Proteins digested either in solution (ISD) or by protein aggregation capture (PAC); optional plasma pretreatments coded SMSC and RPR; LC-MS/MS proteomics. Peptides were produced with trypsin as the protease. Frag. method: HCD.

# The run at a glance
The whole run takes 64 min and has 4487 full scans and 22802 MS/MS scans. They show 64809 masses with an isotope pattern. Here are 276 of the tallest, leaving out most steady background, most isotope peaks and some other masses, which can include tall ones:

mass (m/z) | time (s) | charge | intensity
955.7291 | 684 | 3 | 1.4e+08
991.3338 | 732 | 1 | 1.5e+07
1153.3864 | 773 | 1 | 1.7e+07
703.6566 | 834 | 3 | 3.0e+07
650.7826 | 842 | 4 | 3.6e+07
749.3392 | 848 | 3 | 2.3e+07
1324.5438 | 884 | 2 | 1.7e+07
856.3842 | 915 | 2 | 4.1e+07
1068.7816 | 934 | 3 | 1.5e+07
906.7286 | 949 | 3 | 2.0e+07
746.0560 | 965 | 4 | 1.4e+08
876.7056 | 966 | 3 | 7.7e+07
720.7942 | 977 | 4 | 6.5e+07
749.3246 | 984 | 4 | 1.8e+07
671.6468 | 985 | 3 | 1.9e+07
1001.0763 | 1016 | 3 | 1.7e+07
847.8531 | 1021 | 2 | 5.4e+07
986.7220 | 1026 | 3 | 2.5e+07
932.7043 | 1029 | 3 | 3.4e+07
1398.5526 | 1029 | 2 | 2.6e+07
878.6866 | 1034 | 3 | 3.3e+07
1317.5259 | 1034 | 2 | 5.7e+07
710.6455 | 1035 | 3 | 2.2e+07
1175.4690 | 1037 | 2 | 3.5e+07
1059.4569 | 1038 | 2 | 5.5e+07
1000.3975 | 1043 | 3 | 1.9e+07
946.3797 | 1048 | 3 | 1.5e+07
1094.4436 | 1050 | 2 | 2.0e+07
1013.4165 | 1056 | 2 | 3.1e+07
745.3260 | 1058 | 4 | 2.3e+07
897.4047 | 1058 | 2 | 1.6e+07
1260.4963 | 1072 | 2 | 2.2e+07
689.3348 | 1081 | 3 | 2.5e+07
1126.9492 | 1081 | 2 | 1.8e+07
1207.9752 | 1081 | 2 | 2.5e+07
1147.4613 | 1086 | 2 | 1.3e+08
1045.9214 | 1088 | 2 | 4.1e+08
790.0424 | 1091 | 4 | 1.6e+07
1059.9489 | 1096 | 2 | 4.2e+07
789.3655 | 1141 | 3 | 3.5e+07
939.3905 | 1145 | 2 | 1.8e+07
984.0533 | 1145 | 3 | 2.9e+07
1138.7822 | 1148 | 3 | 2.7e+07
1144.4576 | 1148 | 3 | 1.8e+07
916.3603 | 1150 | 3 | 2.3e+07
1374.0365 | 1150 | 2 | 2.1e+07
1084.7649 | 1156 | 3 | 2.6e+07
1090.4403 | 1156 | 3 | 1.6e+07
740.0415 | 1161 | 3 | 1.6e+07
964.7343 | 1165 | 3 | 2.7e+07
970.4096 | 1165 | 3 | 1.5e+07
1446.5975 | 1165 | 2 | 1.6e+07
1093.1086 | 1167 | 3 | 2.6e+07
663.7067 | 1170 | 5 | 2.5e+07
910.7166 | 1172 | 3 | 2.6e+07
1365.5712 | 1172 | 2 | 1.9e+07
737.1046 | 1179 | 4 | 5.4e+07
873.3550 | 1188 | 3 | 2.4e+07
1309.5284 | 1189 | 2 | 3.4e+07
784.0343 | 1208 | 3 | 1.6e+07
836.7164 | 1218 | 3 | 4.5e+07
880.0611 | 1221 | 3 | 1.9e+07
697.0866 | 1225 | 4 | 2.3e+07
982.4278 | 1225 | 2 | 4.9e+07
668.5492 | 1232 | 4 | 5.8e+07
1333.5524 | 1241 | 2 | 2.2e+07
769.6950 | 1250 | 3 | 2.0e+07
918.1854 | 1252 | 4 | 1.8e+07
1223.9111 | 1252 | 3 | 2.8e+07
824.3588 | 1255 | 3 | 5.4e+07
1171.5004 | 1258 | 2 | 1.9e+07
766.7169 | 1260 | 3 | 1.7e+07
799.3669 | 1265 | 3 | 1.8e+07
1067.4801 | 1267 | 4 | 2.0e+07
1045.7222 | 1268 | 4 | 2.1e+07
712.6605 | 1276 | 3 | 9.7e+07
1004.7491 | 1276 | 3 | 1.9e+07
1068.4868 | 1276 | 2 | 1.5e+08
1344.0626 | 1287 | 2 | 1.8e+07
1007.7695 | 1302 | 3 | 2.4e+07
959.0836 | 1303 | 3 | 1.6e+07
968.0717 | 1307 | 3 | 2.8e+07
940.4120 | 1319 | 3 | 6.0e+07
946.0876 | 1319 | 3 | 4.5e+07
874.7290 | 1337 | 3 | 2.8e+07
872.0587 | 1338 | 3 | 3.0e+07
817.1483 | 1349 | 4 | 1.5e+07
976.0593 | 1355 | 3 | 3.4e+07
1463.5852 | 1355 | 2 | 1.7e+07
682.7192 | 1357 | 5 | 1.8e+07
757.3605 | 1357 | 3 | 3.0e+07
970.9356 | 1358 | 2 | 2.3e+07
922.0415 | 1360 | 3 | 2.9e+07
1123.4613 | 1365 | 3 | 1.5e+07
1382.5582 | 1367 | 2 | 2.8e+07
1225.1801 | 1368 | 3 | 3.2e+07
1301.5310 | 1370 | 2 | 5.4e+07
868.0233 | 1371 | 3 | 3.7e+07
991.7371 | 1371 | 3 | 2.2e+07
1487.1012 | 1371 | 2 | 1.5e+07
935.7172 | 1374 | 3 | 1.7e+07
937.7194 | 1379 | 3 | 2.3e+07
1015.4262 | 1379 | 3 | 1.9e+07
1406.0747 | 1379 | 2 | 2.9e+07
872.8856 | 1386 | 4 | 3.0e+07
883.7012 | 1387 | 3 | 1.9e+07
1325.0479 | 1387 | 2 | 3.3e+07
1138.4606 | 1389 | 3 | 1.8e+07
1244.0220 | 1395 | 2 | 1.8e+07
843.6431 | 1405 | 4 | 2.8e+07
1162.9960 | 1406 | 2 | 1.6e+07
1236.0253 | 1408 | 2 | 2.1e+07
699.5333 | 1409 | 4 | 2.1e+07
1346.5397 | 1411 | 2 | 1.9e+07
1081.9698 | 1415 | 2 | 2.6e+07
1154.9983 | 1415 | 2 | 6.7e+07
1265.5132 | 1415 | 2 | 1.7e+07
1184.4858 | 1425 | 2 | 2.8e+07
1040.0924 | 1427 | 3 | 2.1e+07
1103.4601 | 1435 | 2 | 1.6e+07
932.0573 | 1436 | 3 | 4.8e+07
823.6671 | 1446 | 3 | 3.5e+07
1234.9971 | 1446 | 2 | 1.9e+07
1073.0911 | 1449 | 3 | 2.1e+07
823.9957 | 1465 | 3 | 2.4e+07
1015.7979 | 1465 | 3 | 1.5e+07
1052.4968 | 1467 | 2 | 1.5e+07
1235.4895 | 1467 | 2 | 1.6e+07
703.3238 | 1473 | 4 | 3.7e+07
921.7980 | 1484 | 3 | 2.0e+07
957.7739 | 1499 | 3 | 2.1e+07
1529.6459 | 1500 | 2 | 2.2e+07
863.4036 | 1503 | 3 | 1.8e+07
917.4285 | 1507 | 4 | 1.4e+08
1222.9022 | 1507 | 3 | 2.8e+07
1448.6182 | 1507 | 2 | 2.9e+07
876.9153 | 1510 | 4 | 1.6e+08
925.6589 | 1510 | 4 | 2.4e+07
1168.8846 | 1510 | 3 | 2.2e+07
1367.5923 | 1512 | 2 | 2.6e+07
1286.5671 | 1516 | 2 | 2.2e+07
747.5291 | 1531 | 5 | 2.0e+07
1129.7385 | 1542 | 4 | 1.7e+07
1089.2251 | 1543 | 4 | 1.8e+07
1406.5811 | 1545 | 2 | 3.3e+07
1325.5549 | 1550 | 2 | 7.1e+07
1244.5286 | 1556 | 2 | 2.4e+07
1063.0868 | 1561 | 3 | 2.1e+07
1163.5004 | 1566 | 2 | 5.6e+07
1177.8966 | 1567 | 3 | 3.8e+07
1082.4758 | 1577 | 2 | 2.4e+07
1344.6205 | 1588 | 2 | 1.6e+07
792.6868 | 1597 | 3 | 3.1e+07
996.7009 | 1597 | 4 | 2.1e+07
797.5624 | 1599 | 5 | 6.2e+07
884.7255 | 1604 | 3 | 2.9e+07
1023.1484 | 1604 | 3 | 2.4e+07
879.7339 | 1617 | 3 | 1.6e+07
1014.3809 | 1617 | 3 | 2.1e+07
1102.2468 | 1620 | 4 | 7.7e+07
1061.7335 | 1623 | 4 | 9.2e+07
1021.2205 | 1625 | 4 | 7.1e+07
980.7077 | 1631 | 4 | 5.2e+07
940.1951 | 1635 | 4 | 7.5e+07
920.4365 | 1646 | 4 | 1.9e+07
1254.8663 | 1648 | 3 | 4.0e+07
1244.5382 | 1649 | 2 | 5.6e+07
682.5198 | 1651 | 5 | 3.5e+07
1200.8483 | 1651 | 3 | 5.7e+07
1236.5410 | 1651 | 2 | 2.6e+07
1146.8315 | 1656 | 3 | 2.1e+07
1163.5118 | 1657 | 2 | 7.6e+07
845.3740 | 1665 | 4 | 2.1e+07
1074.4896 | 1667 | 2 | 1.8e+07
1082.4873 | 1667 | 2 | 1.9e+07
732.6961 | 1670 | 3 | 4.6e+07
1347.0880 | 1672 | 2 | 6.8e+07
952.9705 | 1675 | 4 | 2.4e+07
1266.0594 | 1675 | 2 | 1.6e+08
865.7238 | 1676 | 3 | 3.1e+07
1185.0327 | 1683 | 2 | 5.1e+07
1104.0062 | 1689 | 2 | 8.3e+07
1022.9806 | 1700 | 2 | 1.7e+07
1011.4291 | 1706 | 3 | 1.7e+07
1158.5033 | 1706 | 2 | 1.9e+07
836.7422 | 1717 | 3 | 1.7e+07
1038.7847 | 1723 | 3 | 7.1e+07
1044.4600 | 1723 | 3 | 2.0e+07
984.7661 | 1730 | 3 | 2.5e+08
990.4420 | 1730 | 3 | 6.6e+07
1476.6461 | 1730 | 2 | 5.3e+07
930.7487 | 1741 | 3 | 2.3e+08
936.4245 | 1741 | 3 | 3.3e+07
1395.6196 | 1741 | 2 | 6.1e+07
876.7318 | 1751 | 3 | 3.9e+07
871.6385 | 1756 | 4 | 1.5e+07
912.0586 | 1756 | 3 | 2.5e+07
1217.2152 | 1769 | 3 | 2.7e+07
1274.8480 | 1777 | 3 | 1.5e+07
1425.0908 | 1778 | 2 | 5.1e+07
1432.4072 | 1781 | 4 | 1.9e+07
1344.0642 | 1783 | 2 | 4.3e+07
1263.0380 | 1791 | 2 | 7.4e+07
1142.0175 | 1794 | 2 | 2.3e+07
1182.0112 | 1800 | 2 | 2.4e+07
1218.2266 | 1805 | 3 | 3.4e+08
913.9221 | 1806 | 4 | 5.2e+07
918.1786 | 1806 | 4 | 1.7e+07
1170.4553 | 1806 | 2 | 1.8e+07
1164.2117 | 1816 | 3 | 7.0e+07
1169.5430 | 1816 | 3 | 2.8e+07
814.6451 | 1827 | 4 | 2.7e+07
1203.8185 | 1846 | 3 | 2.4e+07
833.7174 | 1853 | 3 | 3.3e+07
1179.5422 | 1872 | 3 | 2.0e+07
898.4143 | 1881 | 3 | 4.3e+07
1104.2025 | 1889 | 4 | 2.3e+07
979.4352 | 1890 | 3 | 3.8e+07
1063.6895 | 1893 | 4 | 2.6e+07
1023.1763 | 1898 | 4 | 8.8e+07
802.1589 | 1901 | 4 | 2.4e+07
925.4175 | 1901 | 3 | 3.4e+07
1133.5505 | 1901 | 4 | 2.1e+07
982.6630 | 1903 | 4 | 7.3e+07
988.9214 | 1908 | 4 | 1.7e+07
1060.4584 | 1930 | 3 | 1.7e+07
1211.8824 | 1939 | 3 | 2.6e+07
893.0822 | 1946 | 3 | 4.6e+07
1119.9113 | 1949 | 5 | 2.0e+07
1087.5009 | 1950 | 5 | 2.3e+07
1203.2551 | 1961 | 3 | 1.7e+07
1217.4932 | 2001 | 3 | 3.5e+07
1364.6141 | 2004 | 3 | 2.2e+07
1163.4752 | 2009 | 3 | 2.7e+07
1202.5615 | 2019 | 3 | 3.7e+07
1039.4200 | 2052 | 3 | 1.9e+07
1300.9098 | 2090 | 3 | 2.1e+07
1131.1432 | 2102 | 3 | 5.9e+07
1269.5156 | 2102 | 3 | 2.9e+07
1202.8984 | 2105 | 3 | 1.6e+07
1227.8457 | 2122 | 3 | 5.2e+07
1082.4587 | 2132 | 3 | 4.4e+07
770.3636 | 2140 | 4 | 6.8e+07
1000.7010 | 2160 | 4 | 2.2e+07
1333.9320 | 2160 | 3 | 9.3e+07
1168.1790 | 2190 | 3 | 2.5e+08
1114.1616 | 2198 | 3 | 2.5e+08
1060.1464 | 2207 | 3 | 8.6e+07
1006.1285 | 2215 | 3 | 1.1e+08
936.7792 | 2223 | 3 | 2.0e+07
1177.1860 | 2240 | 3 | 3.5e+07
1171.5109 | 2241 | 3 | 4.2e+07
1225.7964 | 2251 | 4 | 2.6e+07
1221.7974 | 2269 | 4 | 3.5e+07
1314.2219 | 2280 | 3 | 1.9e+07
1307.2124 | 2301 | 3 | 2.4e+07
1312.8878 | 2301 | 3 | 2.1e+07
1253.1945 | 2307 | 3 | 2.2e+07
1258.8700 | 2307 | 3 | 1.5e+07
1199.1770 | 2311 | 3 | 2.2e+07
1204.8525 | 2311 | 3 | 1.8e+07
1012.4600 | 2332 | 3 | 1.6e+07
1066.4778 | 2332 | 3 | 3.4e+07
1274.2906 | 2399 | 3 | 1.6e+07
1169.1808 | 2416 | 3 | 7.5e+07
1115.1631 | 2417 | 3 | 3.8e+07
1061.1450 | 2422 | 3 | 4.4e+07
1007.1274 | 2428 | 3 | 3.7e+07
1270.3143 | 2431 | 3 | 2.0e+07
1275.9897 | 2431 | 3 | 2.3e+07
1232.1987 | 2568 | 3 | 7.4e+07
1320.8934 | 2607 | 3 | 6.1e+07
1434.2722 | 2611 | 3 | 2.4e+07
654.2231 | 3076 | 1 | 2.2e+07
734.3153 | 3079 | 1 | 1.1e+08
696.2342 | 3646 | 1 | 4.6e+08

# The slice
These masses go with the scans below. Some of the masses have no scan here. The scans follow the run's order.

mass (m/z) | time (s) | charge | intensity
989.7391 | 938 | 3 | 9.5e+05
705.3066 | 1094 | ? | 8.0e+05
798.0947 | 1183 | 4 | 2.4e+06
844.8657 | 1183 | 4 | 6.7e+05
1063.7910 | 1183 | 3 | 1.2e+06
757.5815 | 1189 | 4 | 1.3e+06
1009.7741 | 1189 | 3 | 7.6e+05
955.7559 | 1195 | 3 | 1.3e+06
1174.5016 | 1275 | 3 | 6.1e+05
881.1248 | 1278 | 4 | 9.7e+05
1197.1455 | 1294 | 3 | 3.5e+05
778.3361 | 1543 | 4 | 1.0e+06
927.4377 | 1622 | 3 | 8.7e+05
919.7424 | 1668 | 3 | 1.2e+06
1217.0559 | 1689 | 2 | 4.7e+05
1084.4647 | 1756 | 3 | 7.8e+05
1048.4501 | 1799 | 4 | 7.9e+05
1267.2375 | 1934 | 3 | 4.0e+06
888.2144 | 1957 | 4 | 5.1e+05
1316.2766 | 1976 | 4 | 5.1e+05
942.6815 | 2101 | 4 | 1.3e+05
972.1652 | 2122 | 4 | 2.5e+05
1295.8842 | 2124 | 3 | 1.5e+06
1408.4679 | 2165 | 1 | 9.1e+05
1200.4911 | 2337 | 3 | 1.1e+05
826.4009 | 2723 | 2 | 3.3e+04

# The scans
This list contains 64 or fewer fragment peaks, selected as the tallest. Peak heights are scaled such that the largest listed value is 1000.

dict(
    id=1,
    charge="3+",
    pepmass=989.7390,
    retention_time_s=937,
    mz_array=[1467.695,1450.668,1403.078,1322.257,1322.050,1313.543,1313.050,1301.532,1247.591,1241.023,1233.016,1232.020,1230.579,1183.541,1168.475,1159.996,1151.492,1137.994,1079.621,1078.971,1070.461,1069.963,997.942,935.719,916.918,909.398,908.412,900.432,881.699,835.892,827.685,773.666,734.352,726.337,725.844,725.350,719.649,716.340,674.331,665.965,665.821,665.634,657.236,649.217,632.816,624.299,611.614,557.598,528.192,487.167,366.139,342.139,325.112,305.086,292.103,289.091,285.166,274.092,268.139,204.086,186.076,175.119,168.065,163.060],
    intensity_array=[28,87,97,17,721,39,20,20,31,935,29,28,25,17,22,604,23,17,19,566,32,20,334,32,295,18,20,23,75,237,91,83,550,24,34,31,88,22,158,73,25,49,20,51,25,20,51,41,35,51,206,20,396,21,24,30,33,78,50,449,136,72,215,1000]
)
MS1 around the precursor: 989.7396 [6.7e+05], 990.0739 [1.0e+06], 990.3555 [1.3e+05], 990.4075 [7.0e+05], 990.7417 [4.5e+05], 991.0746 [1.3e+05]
ID: QRYPANC(+57.02)TVR carrying about 1703 Da of N-glycan of unsettled composition
Chance of being right: 90%
Peaks accounted for:
- ox HexNAc-2H2O, 168.065
- y1, 175.119
- ox HexNAc-H2O, 186.076
- ox HexNAc, 204.086
- y4++, 268.139
- b2, 285.166
- ox HexHexNAc, 366.139
- ox Hex2HexNAc, 528.192
- Y2+++, 557.598
- Y3+++, 611.614
- Y0++, 632.816
- Y4+++, 665.634
- Y4+++ 13C, 665.965
- Y5+++, 719.649
- Y1++, 734.352
- Y2++, 835.892
- Y3++, 916.918
- Y4++, 997.942
- Y5++, 1078.971
- Y1, 1467.695

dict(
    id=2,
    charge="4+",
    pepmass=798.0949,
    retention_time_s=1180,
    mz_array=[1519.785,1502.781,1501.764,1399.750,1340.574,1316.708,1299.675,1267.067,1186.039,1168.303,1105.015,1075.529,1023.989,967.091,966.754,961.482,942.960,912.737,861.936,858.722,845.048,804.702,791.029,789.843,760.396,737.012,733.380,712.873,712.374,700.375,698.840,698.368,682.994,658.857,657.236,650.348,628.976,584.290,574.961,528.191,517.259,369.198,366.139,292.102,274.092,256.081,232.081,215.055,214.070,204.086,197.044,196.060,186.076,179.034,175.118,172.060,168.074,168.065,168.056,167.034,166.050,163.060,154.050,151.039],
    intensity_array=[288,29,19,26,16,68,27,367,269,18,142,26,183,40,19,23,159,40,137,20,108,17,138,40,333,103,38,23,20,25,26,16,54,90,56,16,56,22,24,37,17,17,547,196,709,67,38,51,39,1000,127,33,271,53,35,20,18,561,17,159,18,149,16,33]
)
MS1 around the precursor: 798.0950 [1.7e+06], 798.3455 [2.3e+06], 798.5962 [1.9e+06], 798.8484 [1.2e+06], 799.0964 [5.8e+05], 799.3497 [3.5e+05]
ID: KLN(+1872.65)YTLSQGHR
Chance of being right: 90%
Peaks accounted for:
- ox HexNAc-2H2O, 168.065
- y1, 175.118
- ox HexNAc-H2O, 186.076
- ox HexNAc, 204.086
- ox NeuAc-H2O, 274.092
- ox NeuAc, 292.102
- ox HexHexNAc, 366.139
- y3, 369.198
- ox Hex2HexNAc, 528.191
- Y2+++, 574.961
- y5, 584.290
- Y3+++, 628.976
- ox HexHexNAcNeuAc, 657.236
- Y0++, 658.857
- Y4+++, 682.994
- Y5+++, 737.012
- Y1++, 760.396
- Y2++, 861.936
- Y3++, 942.960
- y8, 961.482
- Y4++, 1023.989
- y9, 1075.529
- Y5++, 1105.015
- Y0, 1316.708
- Y1, 1519.785

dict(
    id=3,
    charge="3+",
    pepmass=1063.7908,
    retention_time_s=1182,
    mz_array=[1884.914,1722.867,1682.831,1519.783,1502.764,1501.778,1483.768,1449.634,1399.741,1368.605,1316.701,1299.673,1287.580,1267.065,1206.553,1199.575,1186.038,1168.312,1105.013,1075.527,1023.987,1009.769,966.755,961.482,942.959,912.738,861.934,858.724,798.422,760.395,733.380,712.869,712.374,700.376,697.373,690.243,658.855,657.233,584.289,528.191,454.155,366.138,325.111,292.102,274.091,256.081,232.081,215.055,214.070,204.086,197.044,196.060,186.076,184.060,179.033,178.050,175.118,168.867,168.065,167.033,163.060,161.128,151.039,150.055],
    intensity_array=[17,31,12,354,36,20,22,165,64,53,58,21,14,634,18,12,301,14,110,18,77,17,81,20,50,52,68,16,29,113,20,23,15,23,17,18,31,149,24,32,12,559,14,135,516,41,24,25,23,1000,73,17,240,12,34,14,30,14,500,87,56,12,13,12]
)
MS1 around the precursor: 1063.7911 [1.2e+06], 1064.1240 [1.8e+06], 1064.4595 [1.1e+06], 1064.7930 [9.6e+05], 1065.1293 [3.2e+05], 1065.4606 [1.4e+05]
ID: KLNYTLSQGHR carrying about 1873 Da of N-glycan of unsettled composition
Chance of being right: 90%
Peaks accounted for:
- ox HexNAc-2H2O, 168.065
- y1, 175.118
- ox HexNAc-H2O, 186.076
- ox HexNAc, 204.086
- ox NeuAc-H2O, 274.091
- ox NeuAc, 292.102
- ox HexHexNAc, 366.138
- ox Hex2HexNAc, 528.191
- y5, 584.289
- ox HexHexNAcNeuAc, 657.233
- Y0++, 658.855
- y6, 697.373
- Y1++, 760.395
- y7, 798.422
- Y2++, 861.934
- Y3++, 942.959
- y8, 961.482
- Y4++, 1023.987
- y9, 1075.527
- Y5++, 1105.013
- Y0, 1316.701
- Y1, 1519.783
- Y2, 1722.867
- Y3, 1884.914

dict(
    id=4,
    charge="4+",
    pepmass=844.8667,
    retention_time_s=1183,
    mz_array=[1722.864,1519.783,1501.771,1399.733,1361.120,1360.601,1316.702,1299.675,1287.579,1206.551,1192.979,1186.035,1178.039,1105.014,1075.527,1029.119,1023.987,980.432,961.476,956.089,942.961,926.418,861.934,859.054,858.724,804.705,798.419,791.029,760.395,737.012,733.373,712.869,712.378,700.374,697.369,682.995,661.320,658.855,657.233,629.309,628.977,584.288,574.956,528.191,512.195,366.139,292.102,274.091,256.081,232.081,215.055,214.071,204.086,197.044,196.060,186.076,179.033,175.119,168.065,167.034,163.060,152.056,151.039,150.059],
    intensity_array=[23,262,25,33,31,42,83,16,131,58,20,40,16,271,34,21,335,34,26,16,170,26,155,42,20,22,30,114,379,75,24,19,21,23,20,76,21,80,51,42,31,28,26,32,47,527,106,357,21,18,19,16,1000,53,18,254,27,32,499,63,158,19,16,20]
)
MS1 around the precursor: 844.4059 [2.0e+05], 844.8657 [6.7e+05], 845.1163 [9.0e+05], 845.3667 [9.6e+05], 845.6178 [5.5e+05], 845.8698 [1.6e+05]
ID: KLN(+2059.73)YTLSQGHR
Chance of being right: 90%
Peaks accounted for:
- ox HexNAc-2H2O, 168.065
- y1, 175.119
- ox HexNAc-H2O, 186.076
- ox HexNAc, 204.086
- ox NeuAc-H2O, 274.091
- ox NeuAc, 292.102
- ox HexHexNAc, 366.139
- ox HexHexNAcFuc, 512.195
- ox Hex2HexNAc, 528.191
- Y2+++, 574.956
- y5, 584.288
- Y3+++, 628.977
- Y3+++ 13C, 629.309
- ox HexHexNAcNeuAc, 657.233
- Y0++, 658.855
- Y4+++, 682.995
- y6, 697.369
- Y5+++, 737.012
- Y1++, 760.395
- y7, 798.419
- Y2++, 861.934
- Y3++, 942.961
- y8, 961.476
- Y4++, 1023.987
- y9, 1075.527
- Y5++, 1105.014
- Y0, 1316.702
- Y1, 1519.783
- Y2, 1722.864

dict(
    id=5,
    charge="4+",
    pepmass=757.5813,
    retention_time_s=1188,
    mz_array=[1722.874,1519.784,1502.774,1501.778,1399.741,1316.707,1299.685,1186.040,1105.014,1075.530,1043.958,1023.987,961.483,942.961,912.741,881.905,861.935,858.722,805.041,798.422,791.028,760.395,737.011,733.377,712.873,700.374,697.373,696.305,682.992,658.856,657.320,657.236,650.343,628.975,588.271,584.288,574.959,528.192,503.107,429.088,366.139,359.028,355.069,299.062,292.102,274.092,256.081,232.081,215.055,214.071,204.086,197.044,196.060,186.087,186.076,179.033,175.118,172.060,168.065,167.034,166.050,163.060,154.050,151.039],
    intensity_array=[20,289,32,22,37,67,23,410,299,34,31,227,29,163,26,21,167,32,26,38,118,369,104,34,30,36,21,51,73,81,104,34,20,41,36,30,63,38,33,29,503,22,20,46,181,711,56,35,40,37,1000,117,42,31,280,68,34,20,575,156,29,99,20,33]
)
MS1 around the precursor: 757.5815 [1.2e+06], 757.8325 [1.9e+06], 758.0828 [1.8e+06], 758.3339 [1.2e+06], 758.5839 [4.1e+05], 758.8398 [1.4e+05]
ID: KLN(+1710.60)YTLSQGHR
Chance of being right: 90%
Peaks accounted for:
- ox HexNAc-2H2O, 168.065
- y1, 175.118
- ox HexNAc-H2O, 186.076
- internal-QG, 186.087
- ox HexNAc, 204.086
- ox NeuAc-H2O, 274.092
- ox NeuAc, 292.102
- ox HexHexNAc, 366.139
- ox Hex2HexNAc, 528.192
- Y2+++, 574.959
- y5, 584.288
- Y3+++, 628.975
- ox HexHexNAcNeuAc, 657.236
- Y0++, 658.856
- Y4+++, 682.992
- y6, 697.373
- Y5+++, 737.011
- Y1++, 760.395
- y7, 798.422
- Y2++, 861.935
- Y3++, 942.961
- y8, 961.483
- Y4++, 1023.987
- y9, 1075.530
- Y5++, 1105.014
- Y0, 1316.707
- Y1, 1519.784
- Y2, 1722.874

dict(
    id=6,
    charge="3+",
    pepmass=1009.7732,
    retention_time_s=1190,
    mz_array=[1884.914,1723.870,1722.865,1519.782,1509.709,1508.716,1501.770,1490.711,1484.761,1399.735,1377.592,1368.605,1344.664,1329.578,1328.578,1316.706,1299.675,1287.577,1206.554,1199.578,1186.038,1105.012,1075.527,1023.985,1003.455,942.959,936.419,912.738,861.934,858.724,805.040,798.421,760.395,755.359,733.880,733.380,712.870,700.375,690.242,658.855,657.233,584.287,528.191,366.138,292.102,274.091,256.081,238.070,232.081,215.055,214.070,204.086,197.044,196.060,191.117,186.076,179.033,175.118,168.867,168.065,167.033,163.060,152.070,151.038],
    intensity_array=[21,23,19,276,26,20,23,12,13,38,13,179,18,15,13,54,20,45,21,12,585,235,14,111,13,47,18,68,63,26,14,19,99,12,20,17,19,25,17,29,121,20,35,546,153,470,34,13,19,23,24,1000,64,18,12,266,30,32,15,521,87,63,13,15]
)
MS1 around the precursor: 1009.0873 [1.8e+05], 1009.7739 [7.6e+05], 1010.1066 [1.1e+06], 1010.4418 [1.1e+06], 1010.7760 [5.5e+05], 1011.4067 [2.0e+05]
ID: KLN(+1710.60)YTLSQGHR
Chance of being right: 90%
Peaks accounted for:
- ox HexNAc-2H2O, 168.065
- y1, 175.118
- ox HexNAc-H2O, 186.076
- ox HexNAc, 204.086
- ox NeuAc-H2O, 274.091
- ox NeuAc, 292.102
- ox HexHexNAc, 366.138
- ox Hex2HexNAc, 528.191
- y5, 584.287
- ox HexHexNAcNeuAc, 657.233
- Y0++, 658.855
- Y1++, 760.395
- y7, 798.421
- Y2++, 861.934
- Y3++, 942.959
- Y4++, 1023.985
- y9, 1075.527
- Y5++, 1105.012
- Y0, 1316.706
- Y1, 1519.782
- Y2, 1722.865
- Y2 13C, 1723.870
- Y3, 1884.914

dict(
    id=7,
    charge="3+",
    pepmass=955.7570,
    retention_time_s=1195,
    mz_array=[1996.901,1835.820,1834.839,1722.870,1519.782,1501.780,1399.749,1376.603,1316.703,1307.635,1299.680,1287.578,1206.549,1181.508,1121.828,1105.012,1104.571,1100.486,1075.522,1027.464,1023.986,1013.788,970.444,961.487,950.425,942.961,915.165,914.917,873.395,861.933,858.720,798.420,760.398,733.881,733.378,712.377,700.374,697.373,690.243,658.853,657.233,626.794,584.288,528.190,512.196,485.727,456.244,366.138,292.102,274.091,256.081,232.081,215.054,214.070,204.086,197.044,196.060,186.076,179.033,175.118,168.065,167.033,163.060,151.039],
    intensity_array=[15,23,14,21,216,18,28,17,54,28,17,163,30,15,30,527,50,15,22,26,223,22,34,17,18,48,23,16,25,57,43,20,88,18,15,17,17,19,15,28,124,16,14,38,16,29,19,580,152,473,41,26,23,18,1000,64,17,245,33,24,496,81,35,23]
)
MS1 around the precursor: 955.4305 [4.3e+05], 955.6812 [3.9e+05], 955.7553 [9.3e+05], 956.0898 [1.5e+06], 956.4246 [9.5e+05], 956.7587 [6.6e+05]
ID: KLNYTLSQGHR with an N-glycan of about 1549 Da, composition not settled
Chance of being right: 90%
Peaks accounted for:
- ox HexNAc-2H2O, 168.065
- y1, 175.118
- ox HexNAc-H2O, 186.076
- ox HexNAc, 204.086
- ox NeuAc-H2O, 274.091
- ox NeuAc, 292.102
- ox HexHexNAc, 366.138
- ox Hex2HexNAc, 528.190
- y5, 584.288
- ox HexHexNAcNeuAc, 657.233
- Y0++, 658.853
- y6, 697.373
- Y1++, 760.398
- y7, 798.420
- Y2++, 861.933
- Y3++, 942.961
- y8, 961.487
- Y4++, 1023.986
- y9, 1075.522
- Y5++, 1105.012
- Y0, 1316.703
- Y1, 1519.782
- Y2, 1722.870

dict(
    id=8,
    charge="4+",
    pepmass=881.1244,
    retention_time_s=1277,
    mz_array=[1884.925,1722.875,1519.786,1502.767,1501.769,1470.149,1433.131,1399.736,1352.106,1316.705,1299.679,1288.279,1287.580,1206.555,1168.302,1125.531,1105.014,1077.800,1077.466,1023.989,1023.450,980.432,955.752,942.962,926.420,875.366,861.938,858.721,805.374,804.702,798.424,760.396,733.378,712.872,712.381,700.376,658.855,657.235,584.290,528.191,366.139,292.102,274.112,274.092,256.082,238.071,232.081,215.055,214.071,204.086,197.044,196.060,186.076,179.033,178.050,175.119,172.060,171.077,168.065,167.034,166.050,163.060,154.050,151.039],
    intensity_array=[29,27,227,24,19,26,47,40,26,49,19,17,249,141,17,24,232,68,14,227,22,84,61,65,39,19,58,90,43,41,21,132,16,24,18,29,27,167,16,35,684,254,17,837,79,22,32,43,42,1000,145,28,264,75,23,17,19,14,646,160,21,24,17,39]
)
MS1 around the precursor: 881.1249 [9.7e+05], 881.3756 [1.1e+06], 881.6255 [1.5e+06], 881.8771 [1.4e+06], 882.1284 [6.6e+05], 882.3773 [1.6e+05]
ID: KLN(+2204.77)YTLSQGHR
Chance of being right: 90%
Peaks accounted for:
- ox HexNAc-2H2O, 168.065
- y1, 175.119
- ox HexNAc-H2O, 186.076
- ox HexNAc, 204.086
- ox NeuAc-H2O, 274.092
- ox NeuAc, 292.102
- ox HexHexNAc, 366.139
- ox Hex2HexNAc, 528.191
- y5, 584.290
- ox HexHexNAcNeuAc, 657.235
- Y0++, 658.855
- Y1++, 760.396
- y7, 798.424
- Y2++, 861.938
- Y3++, 942.962
- Y4++, 1023.989
- Y5++, 1105.014
- Y0, 1316.705
- Y1, 1519.786
- Y2, 1722.875
- Y3, 1884.925

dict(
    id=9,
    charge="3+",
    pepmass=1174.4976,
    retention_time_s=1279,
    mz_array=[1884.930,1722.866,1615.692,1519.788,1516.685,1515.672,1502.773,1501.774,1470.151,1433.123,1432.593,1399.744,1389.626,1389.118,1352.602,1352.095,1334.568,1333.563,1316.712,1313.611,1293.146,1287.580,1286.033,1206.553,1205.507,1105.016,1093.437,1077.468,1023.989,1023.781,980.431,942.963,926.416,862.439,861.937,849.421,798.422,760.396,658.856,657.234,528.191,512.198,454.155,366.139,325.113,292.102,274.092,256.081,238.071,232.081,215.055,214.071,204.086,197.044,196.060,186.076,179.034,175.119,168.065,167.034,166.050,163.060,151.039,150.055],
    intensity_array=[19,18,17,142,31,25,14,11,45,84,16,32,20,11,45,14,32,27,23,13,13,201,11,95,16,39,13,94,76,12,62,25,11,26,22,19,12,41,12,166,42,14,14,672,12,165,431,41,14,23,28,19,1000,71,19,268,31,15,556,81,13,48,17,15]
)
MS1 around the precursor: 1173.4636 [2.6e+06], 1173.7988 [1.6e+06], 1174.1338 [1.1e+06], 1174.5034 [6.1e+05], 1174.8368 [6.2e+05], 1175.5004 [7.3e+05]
ID: KLNYTLSQGHR carrying about 2205 Da of N-glycan of unsettled composition
Chance of being right: 90%
Peaks accounted for:
- ox HexNAc-2H2O, 168.065
- y1, 175.119
- ox HexNAc-H2O, 186.076
- ox HexNAc, 204.086
- ox NeuAc-H2O, 274.092
- ox NeuAc, 292.102
- ox HexHexNAc, 366.139
- ox Hex2HexNAc, 528.191
- ox HexHexNAcNeuAc, 657.234
- Y0++, 658.856
- Y1++, 760.396
- y7, 798.422
- Y2++, 861.937
- Y2++ 13C, 862.439
- Y3++, 942.963
- Y4++, 1023.989
- Y5++, 1105.016
- Y0, 1316.712
- Y1, 1519.788
- Y2, 1722.866
- Y3, 1884.930

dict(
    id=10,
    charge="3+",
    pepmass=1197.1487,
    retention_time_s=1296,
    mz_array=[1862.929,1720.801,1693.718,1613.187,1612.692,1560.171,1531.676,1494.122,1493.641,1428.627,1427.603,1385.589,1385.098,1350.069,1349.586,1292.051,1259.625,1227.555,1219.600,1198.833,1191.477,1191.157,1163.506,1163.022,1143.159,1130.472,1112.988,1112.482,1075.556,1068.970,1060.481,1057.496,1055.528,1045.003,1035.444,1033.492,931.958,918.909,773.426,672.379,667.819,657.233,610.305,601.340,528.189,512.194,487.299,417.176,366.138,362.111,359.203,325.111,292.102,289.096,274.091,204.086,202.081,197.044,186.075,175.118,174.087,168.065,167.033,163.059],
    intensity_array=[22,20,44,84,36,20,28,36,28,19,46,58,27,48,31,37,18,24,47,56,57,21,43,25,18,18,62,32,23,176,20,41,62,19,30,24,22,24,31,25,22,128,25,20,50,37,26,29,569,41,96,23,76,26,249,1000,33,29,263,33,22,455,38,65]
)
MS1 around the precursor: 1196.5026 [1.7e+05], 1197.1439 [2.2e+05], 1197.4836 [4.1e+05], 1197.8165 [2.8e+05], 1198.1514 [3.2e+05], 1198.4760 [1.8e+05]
ID: NSC(+57.02)QDSEADEETSPGFDEQEDGSSSQTANKPSR
Chance of being right: 99%
Peaks accounted for:
- a2, 174.087
- y1, 175.118
- b2, 202.081
- y3, 359.203
- b3, 362.111
- y4, 487.299
- y5, 601.340
- y12++, 610.305
- y13++, 667.819
- y6, 672.379
- y7, 773.426
- y20-NH3++, 1060.481
- y20++, 1068.970
- y10, 1075.556
- y21++, 1112.482
- y21++ 13C, 1112.988
- y22++, 1163.022
- parent-H2O+++, 1191.157
- parent-NH3+++, 1191.477
- y12, 1219.600
- y23++, 1227.555
- y24++, 1292.051
- y25++, 1349.586
- y26++, 1385.098
- y26++ 13C, 1385.589
- y16, 1720.801

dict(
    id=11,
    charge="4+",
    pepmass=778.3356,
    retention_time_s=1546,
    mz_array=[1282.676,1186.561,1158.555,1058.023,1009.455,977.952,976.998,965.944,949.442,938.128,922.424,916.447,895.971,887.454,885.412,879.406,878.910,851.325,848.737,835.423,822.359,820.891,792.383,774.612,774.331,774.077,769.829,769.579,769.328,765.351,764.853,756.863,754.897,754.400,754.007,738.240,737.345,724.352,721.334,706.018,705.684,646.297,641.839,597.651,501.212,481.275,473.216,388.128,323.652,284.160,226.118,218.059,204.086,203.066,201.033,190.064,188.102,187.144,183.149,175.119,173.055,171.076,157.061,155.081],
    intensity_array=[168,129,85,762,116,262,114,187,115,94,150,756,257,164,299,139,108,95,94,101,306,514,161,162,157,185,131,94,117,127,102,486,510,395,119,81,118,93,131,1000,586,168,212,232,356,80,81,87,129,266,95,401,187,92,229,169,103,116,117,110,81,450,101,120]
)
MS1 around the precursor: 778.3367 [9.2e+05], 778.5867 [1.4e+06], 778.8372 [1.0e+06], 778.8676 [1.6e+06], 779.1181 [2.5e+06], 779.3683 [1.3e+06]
ID: SDSDM(+15.99)WINQSSSLDSSTSSQEHLNHSSK
Chance of being right: 90%
Peaks accounted for:
- b2, 203.066
- y13++, 721.334
- b6, 738.240
- y21+++, 754.007
- y14++, 764.853
- y14++ 13C, 765.351
- parent-NH3++++, 774.077
- parent-NH3++++ 13C, 774.331
- y15++, 822.359
- b7, 851.325
- y16++, 878.910
- y16++ 13C, 879.406
- y17++, 922.424
- y18++, 965.944
- y19++, 1009.455

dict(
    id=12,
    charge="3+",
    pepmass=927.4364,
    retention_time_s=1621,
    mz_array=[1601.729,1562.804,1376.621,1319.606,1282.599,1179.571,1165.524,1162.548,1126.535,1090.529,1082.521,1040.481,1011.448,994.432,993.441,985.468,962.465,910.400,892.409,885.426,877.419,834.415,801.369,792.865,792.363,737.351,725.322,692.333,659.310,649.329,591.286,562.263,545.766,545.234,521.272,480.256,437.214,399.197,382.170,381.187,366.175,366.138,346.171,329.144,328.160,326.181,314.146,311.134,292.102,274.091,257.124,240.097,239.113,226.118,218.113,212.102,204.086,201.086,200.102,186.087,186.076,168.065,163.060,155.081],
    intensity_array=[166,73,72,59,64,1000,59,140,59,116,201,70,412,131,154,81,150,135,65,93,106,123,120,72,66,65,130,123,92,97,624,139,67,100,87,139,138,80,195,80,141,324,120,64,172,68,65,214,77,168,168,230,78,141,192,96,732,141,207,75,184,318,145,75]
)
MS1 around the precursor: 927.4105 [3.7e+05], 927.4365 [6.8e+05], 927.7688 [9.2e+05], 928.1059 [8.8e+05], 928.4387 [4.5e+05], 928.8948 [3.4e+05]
ID: QQAAYYGQTPGPGGPQPPPTQQGQQQA
Chance of being right: 99%
Peaks accounted for:
- internal-PG, 155.081
- internal-GQ, 186.087
- y2-H2O, 200.102
- y2-NH3, 201.086
- internal-GPG, 212.102
- y2, 218.113
- internal-PQ, 226.118
- b2-H2O, 239.113
- b2-NH3, 240.097
- b2, 257.124
- b3-NH3, 311.134
- internal-QQG, 314.146
- b3, 328.160
- y3-NH3, 329.144
- y3, 346.171
- internal-PGPGG, 366.175
- b4-H2O, 381.187
- b4-NH3, 382.170
- b4, 399.197
- internal-PGGPQ, 437.214
- internal-PPPTQ, 521.272
- b5-NH3, 545.234
- b5, 562.263
- internal-PPPTQQ, 649.329
- y6, 659.310
- b6, 725.322
- b8, 910.400
- y9, 985.468
- b9-H2O, 993.441
- b9-NH3, 994.432
- b9, 1011.448
- y10, 1082.521
- y11-NH3, 1162.548
- b11, 1165.524
- y11, 1179.571
- b13, 1319.606
- b14, 1376.621
- b16, 1601.729

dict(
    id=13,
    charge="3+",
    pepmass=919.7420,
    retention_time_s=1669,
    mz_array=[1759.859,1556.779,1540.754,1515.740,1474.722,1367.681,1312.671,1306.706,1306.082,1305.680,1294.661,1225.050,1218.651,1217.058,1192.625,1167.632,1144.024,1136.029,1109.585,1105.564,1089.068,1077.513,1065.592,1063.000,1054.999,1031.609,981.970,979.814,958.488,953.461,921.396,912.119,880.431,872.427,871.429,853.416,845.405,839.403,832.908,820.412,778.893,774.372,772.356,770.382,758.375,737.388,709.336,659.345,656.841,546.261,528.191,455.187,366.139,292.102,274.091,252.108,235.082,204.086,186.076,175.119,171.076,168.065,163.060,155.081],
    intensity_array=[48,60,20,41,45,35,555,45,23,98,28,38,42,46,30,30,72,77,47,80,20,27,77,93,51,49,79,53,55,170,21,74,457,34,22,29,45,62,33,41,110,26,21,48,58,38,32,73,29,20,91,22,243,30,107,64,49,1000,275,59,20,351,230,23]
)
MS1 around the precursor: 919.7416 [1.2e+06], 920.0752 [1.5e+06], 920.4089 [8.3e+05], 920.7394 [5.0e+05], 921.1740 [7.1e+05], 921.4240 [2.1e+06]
ID: NHSIFLADINQER, glycosylated (about 1200 Da of glycan, composition uncertain)
Chance of being right: 90%
Peaks accounted for:
- ox HexNAc-2H2O, 168.065
- y1, 175.119
- ox HexNAc-H2O, 186.076
- ox HexNAc, 204.086
- b2-NH3, 235.082
- b2, 252.108
- ox HexHexNAc, 366.139
- ox Hex2HexNAc, 528.191
- y4, 546.261
- y5, 659.345
- y6, 774.372
- Y0++, 778.893
- y7, 845.405
- b8-H2O, 880.431
- Y1+Fuc++, 953.461
- y8, 958.488
- Y2++, 981.970
- Y2+Fuc++, 1054.999
- Y3++, 1063.000
- y9, 1105.564
- Y4++, 1144.024
- y10, 1218.651
- Y5++, 1225.050
- y11, 1305.680
- Y0, 1556.779
- Y1, 1759.859

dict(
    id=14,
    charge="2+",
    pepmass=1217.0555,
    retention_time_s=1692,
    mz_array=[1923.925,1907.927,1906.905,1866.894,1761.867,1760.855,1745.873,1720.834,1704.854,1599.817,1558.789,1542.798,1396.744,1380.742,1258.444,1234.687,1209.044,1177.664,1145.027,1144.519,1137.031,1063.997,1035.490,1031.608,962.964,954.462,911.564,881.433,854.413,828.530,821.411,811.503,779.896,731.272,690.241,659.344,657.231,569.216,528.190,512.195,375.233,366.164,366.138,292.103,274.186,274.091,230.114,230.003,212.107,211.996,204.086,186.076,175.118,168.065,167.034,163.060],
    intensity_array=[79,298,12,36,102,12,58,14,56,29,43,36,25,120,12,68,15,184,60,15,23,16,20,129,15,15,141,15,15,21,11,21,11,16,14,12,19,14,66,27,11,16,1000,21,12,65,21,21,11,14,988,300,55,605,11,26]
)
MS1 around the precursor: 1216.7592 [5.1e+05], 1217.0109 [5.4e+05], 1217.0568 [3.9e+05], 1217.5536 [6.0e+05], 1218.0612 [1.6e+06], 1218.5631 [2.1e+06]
ID: unassigned

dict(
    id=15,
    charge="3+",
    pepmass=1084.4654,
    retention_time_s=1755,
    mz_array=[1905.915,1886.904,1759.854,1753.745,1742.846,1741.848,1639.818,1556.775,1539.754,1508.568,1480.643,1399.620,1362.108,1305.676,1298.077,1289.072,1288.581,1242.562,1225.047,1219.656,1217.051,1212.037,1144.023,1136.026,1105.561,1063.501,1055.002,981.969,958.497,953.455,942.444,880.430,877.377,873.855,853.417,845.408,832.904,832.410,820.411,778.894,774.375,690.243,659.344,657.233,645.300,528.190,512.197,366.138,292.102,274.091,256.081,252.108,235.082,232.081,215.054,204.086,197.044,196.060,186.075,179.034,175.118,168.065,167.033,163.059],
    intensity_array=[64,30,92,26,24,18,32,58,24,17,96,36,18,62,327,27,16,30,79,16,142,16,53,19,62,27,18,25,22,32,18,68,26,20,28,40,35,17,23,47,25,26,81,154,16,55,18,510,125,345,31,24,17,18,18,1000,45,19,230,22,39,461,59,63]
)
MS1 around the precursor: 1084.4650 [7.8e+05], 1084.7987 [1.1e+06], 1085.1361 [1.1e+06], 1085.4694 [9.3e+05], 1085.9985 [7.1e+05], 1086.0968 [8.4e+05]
ID: N(+1694.60)HSIFLADINQER
Chance of being right: 90%
Peaks accounted for:
- ox HexNAc-2H2O, 168.065
- y1, 175.118
- ox HexNAc-H2O, 186.075
- ox HexNAc, 204.086
- b2-NH3, 235.082
- b2, 252.108
- ox NeuAc-H2O, 274.091
- ox NeuAc, 292.102
- ox HexHexNAc, 366.138
- ox HexHexNAcFuc, 512.197
- ox Hex2HexNAc, 528.190
- ox HexHexNAcNeuAc, 657.233
- y5, 659.344
- y6, 774.375
- Y0++, 778.894
- y7, 845.408
- b8-H2O, 880.430
- Y1+Fuc++, 953.455
- y8, 958.497
- Y2++, 981.969
- Y2+Fuc++, 1055.002
- y9, 1105.561
- Y4++, 1144.023
- Y5++, 1225.047
- y11, 1305.676
- Y0, 1556.775
- Y1, 1759.854
- Y1+Fuc, 1905.915

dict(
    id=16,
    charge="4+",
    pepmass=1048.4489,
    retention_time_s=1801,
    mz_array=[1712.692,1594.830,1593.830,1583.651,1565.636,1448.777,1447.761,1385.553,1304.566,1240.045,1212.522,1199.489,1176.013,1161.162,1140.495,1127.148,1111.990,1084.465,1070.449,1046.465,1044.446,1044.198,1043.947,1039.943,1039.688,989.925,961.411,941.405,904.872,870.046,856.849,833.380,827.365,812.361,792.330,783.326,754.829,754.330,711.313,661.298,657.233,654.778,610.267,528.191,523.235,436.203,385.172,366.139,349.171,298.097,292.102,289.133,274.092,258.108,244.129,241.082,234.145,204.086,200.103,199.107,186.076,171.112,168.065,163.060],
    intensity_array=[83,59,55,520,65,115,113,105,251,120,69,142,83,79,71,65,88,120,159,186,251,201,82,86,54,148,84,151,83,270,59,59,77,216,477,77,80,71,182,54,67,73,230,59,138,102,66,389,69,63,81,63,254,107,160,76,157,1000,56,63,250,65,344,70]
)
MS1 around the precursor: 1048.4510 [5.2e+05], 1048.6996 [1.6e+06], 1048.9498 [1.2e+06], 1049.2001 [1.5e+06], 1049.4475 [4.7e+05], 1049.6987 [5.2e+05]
ID: SPHC(+57.02)KPDEDLEAQGEDLGLMGAQEPTGEEEETTSSSDSK
Chance of being right: 99%
Peaks accounted for:
- internal-LG, 171.112
- internal-PT, 199.107
- internal-AQ, 200.103
- y2, 234.145
- internal-QE, 258.108
- internal-C(+57.02)K, 289.133
- internal-HC(+57.02), 298.097
- y3, 349.171
- internal-EPTG, 385.172
- y4, 436.203
- y5, 523.235
- b11++, 654.778
- y7, 711.313
- b13++, 754.330
- b13++ 13C, 754.829
- y15-H2O++, 783.326
- y15++, 792.330
- y8, 812.361
- y16++, 856.849
- b24+++, 870.046
- b16++, 904.872
- y9, 941.405
- b17++, 961.411
- b18++, 989.925
- parent-H2O++++, 1043.947
- parent-NH3++++, 1044.198
- parent-NH3++++ 13C, 1044.446
- b19++, 1046.465
- y10, 1070.449
- b20++, 1111.990
- b31+++, 1127.148
- b21++, 1140.495
- b22++, 1176.013
- y11, 1199.489
- b23++, 1240.045
- b24++, 1304.566
- y13, 1385.553
- y15-H2O, 1565.636
- y15, 1583.651
- y16, 1712.692

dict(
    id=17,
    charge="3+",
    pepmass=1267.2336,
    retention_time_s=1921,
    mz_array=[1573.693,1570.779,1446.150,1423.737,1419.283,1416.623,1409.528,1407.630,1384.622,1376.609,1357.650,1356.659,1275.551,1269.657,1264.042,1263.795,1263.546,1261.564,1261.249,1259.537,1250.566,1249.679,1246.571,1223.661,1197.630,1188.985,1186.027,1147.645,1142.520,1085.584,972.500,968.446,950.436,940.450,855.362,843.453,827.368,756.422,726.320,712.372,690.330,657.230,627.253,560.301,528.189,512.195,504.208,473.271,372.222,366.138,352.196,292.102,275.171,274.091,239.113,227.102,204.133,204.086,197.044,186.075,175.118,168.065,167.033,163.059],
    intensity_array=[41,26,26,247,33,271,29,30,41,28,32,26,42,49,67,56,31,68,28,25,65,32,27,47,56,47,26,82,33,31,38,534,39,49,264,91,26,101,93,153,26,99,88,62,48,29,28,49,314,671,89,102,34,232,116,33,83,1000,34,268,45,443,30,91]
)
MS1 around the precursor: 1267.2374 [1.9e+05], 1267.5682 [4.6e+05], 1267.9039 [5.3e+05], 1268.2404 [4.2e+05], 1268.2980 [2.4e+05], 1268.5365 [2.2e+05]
ID: THLC(+57.02)DVEIPGQGPM(+15.99)C(+57.02)ESNSTM(+15.99)PGPSLESPVSTPAGK
Chance of being right: 99%
Peaks accounted for:
- y2, 204.133
- b2, 239.113
- y3, 275.171
- b3, 352.196
- y4, 372.222
- y5, 473.271
- y6, 560.301
- b5, 627.253
- y15++, 712.372
- b6, 726.320
- y8, 756.422
- a7, 827.368
- y9, 843.453
- b7, 855.362
- a8, 940.450
- b8-H2O, 950.436
- b8, 968.446
- y10, 972.500
- y11, 1085.584
- b21++, 1188.985
- parent-NH3+++, 1261.564
- y13, 1269.657
- y25++, 1275.551
- y28-CH4SO++, 1384.622
- y28++, 1416.623
- y15, 1423.737
- y16, 1570.779

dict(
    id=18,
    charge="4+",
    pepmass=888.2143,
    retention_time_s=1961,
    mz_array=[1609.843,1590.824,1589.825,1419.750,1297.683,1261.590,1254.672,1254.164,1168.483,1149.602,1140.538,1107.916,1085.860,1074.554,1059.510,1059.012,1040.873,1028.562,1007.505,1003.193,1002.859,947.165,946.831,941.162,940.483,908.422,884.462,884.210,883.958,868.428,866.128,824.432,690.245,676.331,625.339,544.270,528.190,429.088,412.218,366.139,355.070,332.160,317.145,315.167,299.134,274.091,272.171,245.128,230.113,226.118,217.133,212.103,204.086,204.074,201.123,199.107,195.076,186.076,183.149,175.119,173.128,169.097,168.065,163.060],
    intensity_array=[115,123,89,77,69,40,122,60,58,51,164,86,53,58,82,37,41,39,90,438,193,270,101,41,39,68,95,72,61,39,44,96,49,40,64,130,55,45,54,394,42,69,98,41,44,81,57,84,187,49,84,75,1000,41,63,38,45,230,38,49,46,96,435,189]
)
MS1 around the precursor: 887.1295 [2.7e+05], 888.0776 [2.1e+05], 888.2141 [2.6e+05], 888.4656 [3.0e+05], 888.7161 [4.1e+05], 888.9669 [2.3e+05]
ID: TQSLNPAPFSPLTAQQMKPEKPSTLQRPQETV
Chance of being right: 90%
Peaks accounted for:
- y2-H2O, 201.123
- b2-H2O, 212.103
- b2, 230.113
- b3-H2O, 299.134
- internal-SLN, 315.167
- b3, 317.145
- internal-PFS, 332.160
- b4-H2O, 412.218
- b5, 544.270
- parent-NH3++++, 883.958
- parent-NH3++++ 13C, 884.210
- parent-NH3++++ 13C2, 884.462
- b26+++, 941.162
- y25+++, 946.831
- y25+++ 13C, 947.165
- y27+++, 1002.859
- y27+++ 13C, 1003.193
- y28+++, 1040.873
- y22++, 1254.164
- y22++ 13C, 1254.672
- y23++, 1297.683
- y25++, 1419.750
- y14, 1609.843

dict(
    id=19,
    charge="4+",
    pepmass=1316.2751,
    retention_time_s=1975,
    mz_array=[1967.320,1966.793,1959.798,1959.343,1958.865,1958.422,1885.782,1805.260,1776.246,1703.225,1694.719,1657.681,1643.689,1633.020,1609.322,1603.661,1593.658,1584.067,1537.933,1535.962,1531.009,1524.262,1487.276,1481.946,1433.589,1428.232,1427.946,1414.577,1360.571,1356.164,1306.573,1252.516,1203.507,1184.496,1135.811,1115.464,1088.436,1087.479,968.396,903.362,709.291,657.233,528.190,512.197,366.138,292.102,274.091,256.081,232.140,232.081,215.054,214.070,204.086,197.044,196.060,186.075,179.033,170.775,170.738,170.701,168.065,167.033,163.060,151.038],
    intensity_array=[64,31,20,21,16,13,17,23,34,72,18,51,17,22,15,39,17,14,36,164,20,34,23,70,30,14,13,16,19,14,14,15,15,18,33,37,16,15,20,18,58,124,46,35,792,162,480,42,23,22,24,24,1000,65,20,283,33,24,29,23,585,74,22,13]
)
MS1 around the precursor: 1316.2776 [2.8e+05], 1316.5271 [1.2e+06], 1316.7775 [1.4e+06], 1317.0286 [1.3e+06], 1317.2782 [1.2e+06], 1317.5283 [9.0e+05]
ID: no reliable match

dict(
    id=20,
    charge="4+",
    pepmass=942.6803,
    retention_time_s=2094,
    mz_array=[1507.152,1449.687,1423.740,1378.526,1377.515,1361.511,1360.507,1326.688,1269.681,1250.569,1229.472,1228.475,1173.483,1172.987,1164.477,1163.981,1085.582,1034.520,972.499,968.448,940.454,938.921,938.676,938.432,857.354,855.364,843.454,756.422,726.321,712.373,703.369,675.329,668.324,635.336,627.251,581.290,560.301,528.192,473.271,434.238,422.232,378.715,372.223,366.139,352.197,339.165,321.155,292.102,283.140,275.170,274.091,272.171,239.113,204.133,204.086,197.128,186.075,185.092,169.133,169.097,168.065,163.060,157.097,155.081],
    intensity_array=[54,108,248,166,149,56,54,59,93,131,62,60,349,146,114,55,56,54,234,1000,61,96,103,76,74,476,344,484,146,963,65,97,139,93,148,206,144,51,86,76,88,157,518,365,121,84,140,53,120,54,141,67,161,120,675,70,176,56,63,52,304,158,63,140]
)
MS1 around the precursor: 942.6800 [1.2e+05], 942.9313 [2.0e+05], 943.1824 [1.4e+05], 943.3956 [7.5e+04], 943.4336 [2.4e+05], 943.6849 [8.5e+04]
Compared with scan 17, the neutral mass is about 31.99 Da lighter. Recurring here: scan 17's y5, y6, y8, y9, y10, y11, y15 and y15++. Moved by the same mass, divided by the ion's charge: that scan's b21++ to 1172.987.
ID: THLC(+57.02)DVEIPGQGPMC(+57.02)ESNSTMPGPSLESPVSTPAGK
Chance of being right: 99%
Peaks accounted for:
- internal-PG, 155.081
- internal-PS-CO, 157.097
- internal-PA, 169.097
- internal-PV-CO, 169.133
- internal-PS, 185.092
- internal-PV, 197.128
- y2, 204.133
- b2, 239.113
- y3, 275.170
- internal-PGQ, 283.140
- internal-PGPS, 339.165
- b3, 352.197
- y4, 372.223
- y8++, 378.715
- y9++, 422.232
- y5, 473.271
- y6, 560.301
- internal-PGPSLE, 581.290
- b5, 627.251
- y13++, 635.336
- y15-H2O++, 703.369
- y15++, 712.373
- b6, 726.321
- y8, 756.422
- y9, 843.454
- b7, 855.364
- a8, 940.454
- b8, 968.448
- y10, 972.499
- y11, 1085.582
- b21-H2O++, 1163.981
- b21-NH3++, 1164.477
- b21++, 1172.987
- b21++ 13C, 1173.483
- b11, 1250.569
- y14, 1326.688
- y15, 1423.740

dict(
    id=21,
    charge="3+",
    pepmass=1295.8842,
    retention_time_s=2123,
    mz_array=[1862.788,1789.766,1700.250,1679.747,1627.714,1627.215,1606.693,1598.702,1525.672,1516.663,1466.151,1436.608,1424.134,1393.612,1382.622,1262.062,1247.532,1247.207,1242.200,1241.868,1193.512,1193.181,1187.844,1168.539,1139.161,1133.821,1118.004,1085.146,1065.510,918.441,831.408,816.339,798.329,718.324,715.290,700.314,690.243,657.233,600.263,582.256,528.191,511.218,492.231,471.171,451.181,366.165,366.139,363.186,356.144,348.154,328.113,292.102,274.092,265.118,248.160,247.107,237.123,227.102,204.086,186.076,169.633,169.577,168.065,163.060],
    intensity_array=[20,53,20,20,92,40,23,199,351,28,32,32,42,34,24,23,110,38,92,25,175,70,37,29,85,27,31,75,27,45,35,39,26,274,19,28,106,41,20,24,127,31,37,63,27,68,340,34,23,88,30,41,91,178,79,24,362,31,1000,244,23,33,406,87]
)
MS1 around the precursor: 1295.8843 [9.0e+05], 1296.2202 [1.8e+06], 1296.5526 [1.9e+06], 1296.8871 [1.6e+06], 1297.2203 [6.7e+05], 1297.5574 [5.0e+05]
ID: TYTYADTPDDFQLHNFSLPEEDTK carrying about 1038 Da of N-glycan of unsettled composition
Chance of being right: 90%
Peaks accounted for:
- ox HexNAc-2H2O, 168.065
- ox HexNAc-H2O, 186.076
- ox HexNAc, 204.086
- internal-PE, 227.102
- a2, 237.123
- b2-H2O, 247.107
- y2, 248.160
- b2, 265.118
- internal-PDD, 328.113
- b3-H2O, 348.154
- internal-PEE, 356.144
- y3, 363.186
- ox HexHexNAc, 366.139
- b3, 366.165
- internal-TYAD, 451.181
- internal-PEED, 471.171
- y4, 492.231
- b4-H2O, 511.218
- ox Hex2HexNAc, 528.191
- b5-H2O, 582.256
- b5, 600.263
- y6-H2O, 700.314
- b6, 715.290
- y6, 718.324
- b7-H2O, 798.329
- b7, 816.339
- y7, 831.408
- y8, 918.441
- y9, 1065.510
- Y2+++, 1085.146
- Y2+Fuc+++, 1133.821
- Y3+++, 1139.161
- Y4+++, 1193.181
- Y4+++ 13C, 1193.512
- Y5+++, 1247.207
- Y5+++ 13C, 1247.532
- Y0++, 1424.134
- Y1++, 1525.672
- Y1+Fuc++, 1598.702
- Y2++, 1627.215
- Y2++ 13C, 1627.714
- Y2+Fuc++, 1700.250

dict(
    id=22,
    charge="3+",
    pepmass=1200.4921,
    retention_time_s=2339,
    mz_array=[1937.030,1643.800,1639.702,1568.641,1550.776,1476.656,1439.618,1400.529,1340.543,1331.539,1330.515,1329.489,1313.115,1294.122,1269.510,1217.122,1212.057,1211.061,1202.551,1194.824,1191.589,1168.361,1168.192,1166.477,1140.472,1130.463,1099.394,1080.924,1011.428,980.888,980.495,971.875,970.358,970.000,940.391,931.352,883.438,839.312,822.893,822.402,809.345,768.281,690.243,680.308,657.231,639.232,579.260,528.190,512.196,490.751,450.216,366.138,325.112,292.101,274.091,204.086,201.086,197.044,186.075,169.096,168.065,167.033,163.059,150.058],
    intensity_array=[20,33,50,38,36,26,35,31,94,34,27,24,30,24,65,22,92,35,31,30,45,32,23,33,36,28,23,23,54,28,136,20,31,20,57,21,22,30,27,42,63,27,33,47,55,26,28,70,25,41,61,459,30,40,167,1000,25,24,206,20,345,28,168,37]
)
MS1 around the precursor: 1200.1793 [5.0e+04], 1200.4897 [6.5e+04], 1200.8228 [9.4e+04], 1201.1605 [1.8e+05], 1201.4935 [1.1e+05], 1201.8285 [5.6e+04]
ID: AEDGHEEAMETEASTSGEVAEVAEEAMETESSEK
Chance of being right: 99%
Peaks accounted for:
- b2, 201.086
- y4, 450.216
- y5, 579.260
- b6, 639.232
- y6, 680.308
- b7, 768.281
- y7, 809.345
- b8, 839.312
- b18++, 931.352
- y8, 940.391
- b9, 970.358
- b19-H2O++, 971.875
- b19++, 980.888
- y9, 1011.428
- b21++, 1080.924
- b10, 1099.394
- b22++, 1130.463
- y10, 1140.472
- parent-NH3+++, 1194.824
- y11, 1269.510
- b12, 1329.489
- y12, 1340.543
- b13, 1400.529
- y13, 1439.618
- y14, 1568.641
- y15, 1639.702

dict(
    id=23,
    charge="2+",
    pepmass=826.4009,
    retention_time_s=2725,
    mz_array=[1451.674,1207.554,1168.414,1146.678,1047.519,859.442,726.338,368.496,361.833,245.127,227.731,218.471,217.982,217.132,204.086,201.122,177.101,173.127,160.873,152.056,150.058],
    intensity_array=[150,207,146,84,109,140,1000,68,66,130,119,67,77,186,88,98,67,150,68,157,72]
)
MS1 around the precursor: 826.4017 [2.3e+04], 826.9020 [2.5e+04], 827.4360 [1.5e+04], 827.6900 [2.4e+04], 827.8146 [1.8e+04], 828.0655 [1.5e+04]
ID: TVPFC(+57.02)STFAAFFTR
Chance of being right: 90%
Peaks accounted for:
- a2, 173.127
- b2, 201.122
- internal-PF-CO, 217.132
- internal-PF, 245.127
- y12++, 726.338
- y7, 859.442
- y9, 1047.519
- y10, 1207.554
- y12, 1451.674

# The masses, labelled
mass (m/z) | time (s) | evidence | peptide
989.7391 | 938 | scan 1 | QRYPANC(+57.02)TVR with an N-glycan of about 1703 Da, composition not settled
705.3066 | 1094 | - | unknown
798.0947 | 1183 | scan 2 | KLN(+1872.65)YTLSQGHR
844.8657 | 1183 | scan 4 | KLN(+2059.73)YTLSQGHR
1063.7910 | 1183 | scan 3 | KLNYTLSQGHR carrying about 1873 Da of N-glycan of unsettled composition
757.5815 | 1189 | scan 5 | KLN(+1710.60)YTLSQGHR
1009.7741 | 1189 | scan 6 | KLN(+1710.60)YTLSQGHR
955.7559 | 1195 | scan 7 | KLNYTLSQGHR carrying about 1549 Da of N-glycan of unsettled composition
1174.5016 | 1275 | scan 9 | KLNYTLSQGHR, glycosylated (about 2205 Da of glycan, composition uncertain)
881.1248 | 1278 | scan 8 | KLN(+2204.77)YTLSQGHR
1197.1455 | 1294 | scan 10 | NSC(+57.02)QDSEADEETSPGFDEQEDGSSSQTANKPSR
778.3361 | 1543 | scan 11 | SDSDM(+15.99)WINQSSSLDSSTSSQEHLNHSSK
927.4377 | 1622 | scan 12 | QQAAYYGQTPGPGGPQPPPTQQGQQQA
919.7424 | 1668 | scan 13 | NHSIFLADINQER plus an N-glycan near 1200 Da; its composition is open
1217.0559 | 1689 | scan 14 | unknown
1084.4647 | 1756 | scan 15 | N(+1694.60)HSIFLADINQER
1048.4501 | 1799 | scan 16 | SPHC(+57.02)KPDEDLEAQGEDLGLMGAQEPTGEEEETTSSSDSK
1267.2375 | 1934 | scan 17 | THLC(+57.02)DVEIPGQGPM(+15.99)C(+57.02)ESNSTM(+15.99)PGPSLESPVSTPAGK
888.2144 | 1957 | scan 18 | TQSLNPAPFSPLTAQQMKPEKPSTLQRPQETV
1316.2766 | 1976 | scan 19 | unknown
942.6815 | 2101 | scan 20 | THLC(+57.02)DVEIPGQGPMC(+57.02)ESNSTMPGPSLESPVSTPAGK
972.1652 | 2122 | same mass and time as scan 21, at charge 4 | TYTYADTPDDFQLHNFSLPEEDTK carrying about 1038 Da of N-glycan of unsettled composition
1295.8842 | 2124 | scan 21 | TYTYADTPDDFQLHNFSLPEEDTK, glycosylated (about 1038 Da of glycan, composition uncertain)
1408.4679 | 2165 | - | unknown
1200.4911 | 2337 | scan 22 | AEDGHEEAMETEASTSGEVAEVAEEAMETESSEK
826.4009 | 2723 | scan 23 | TVPFC(+57.02)STFAAFFTR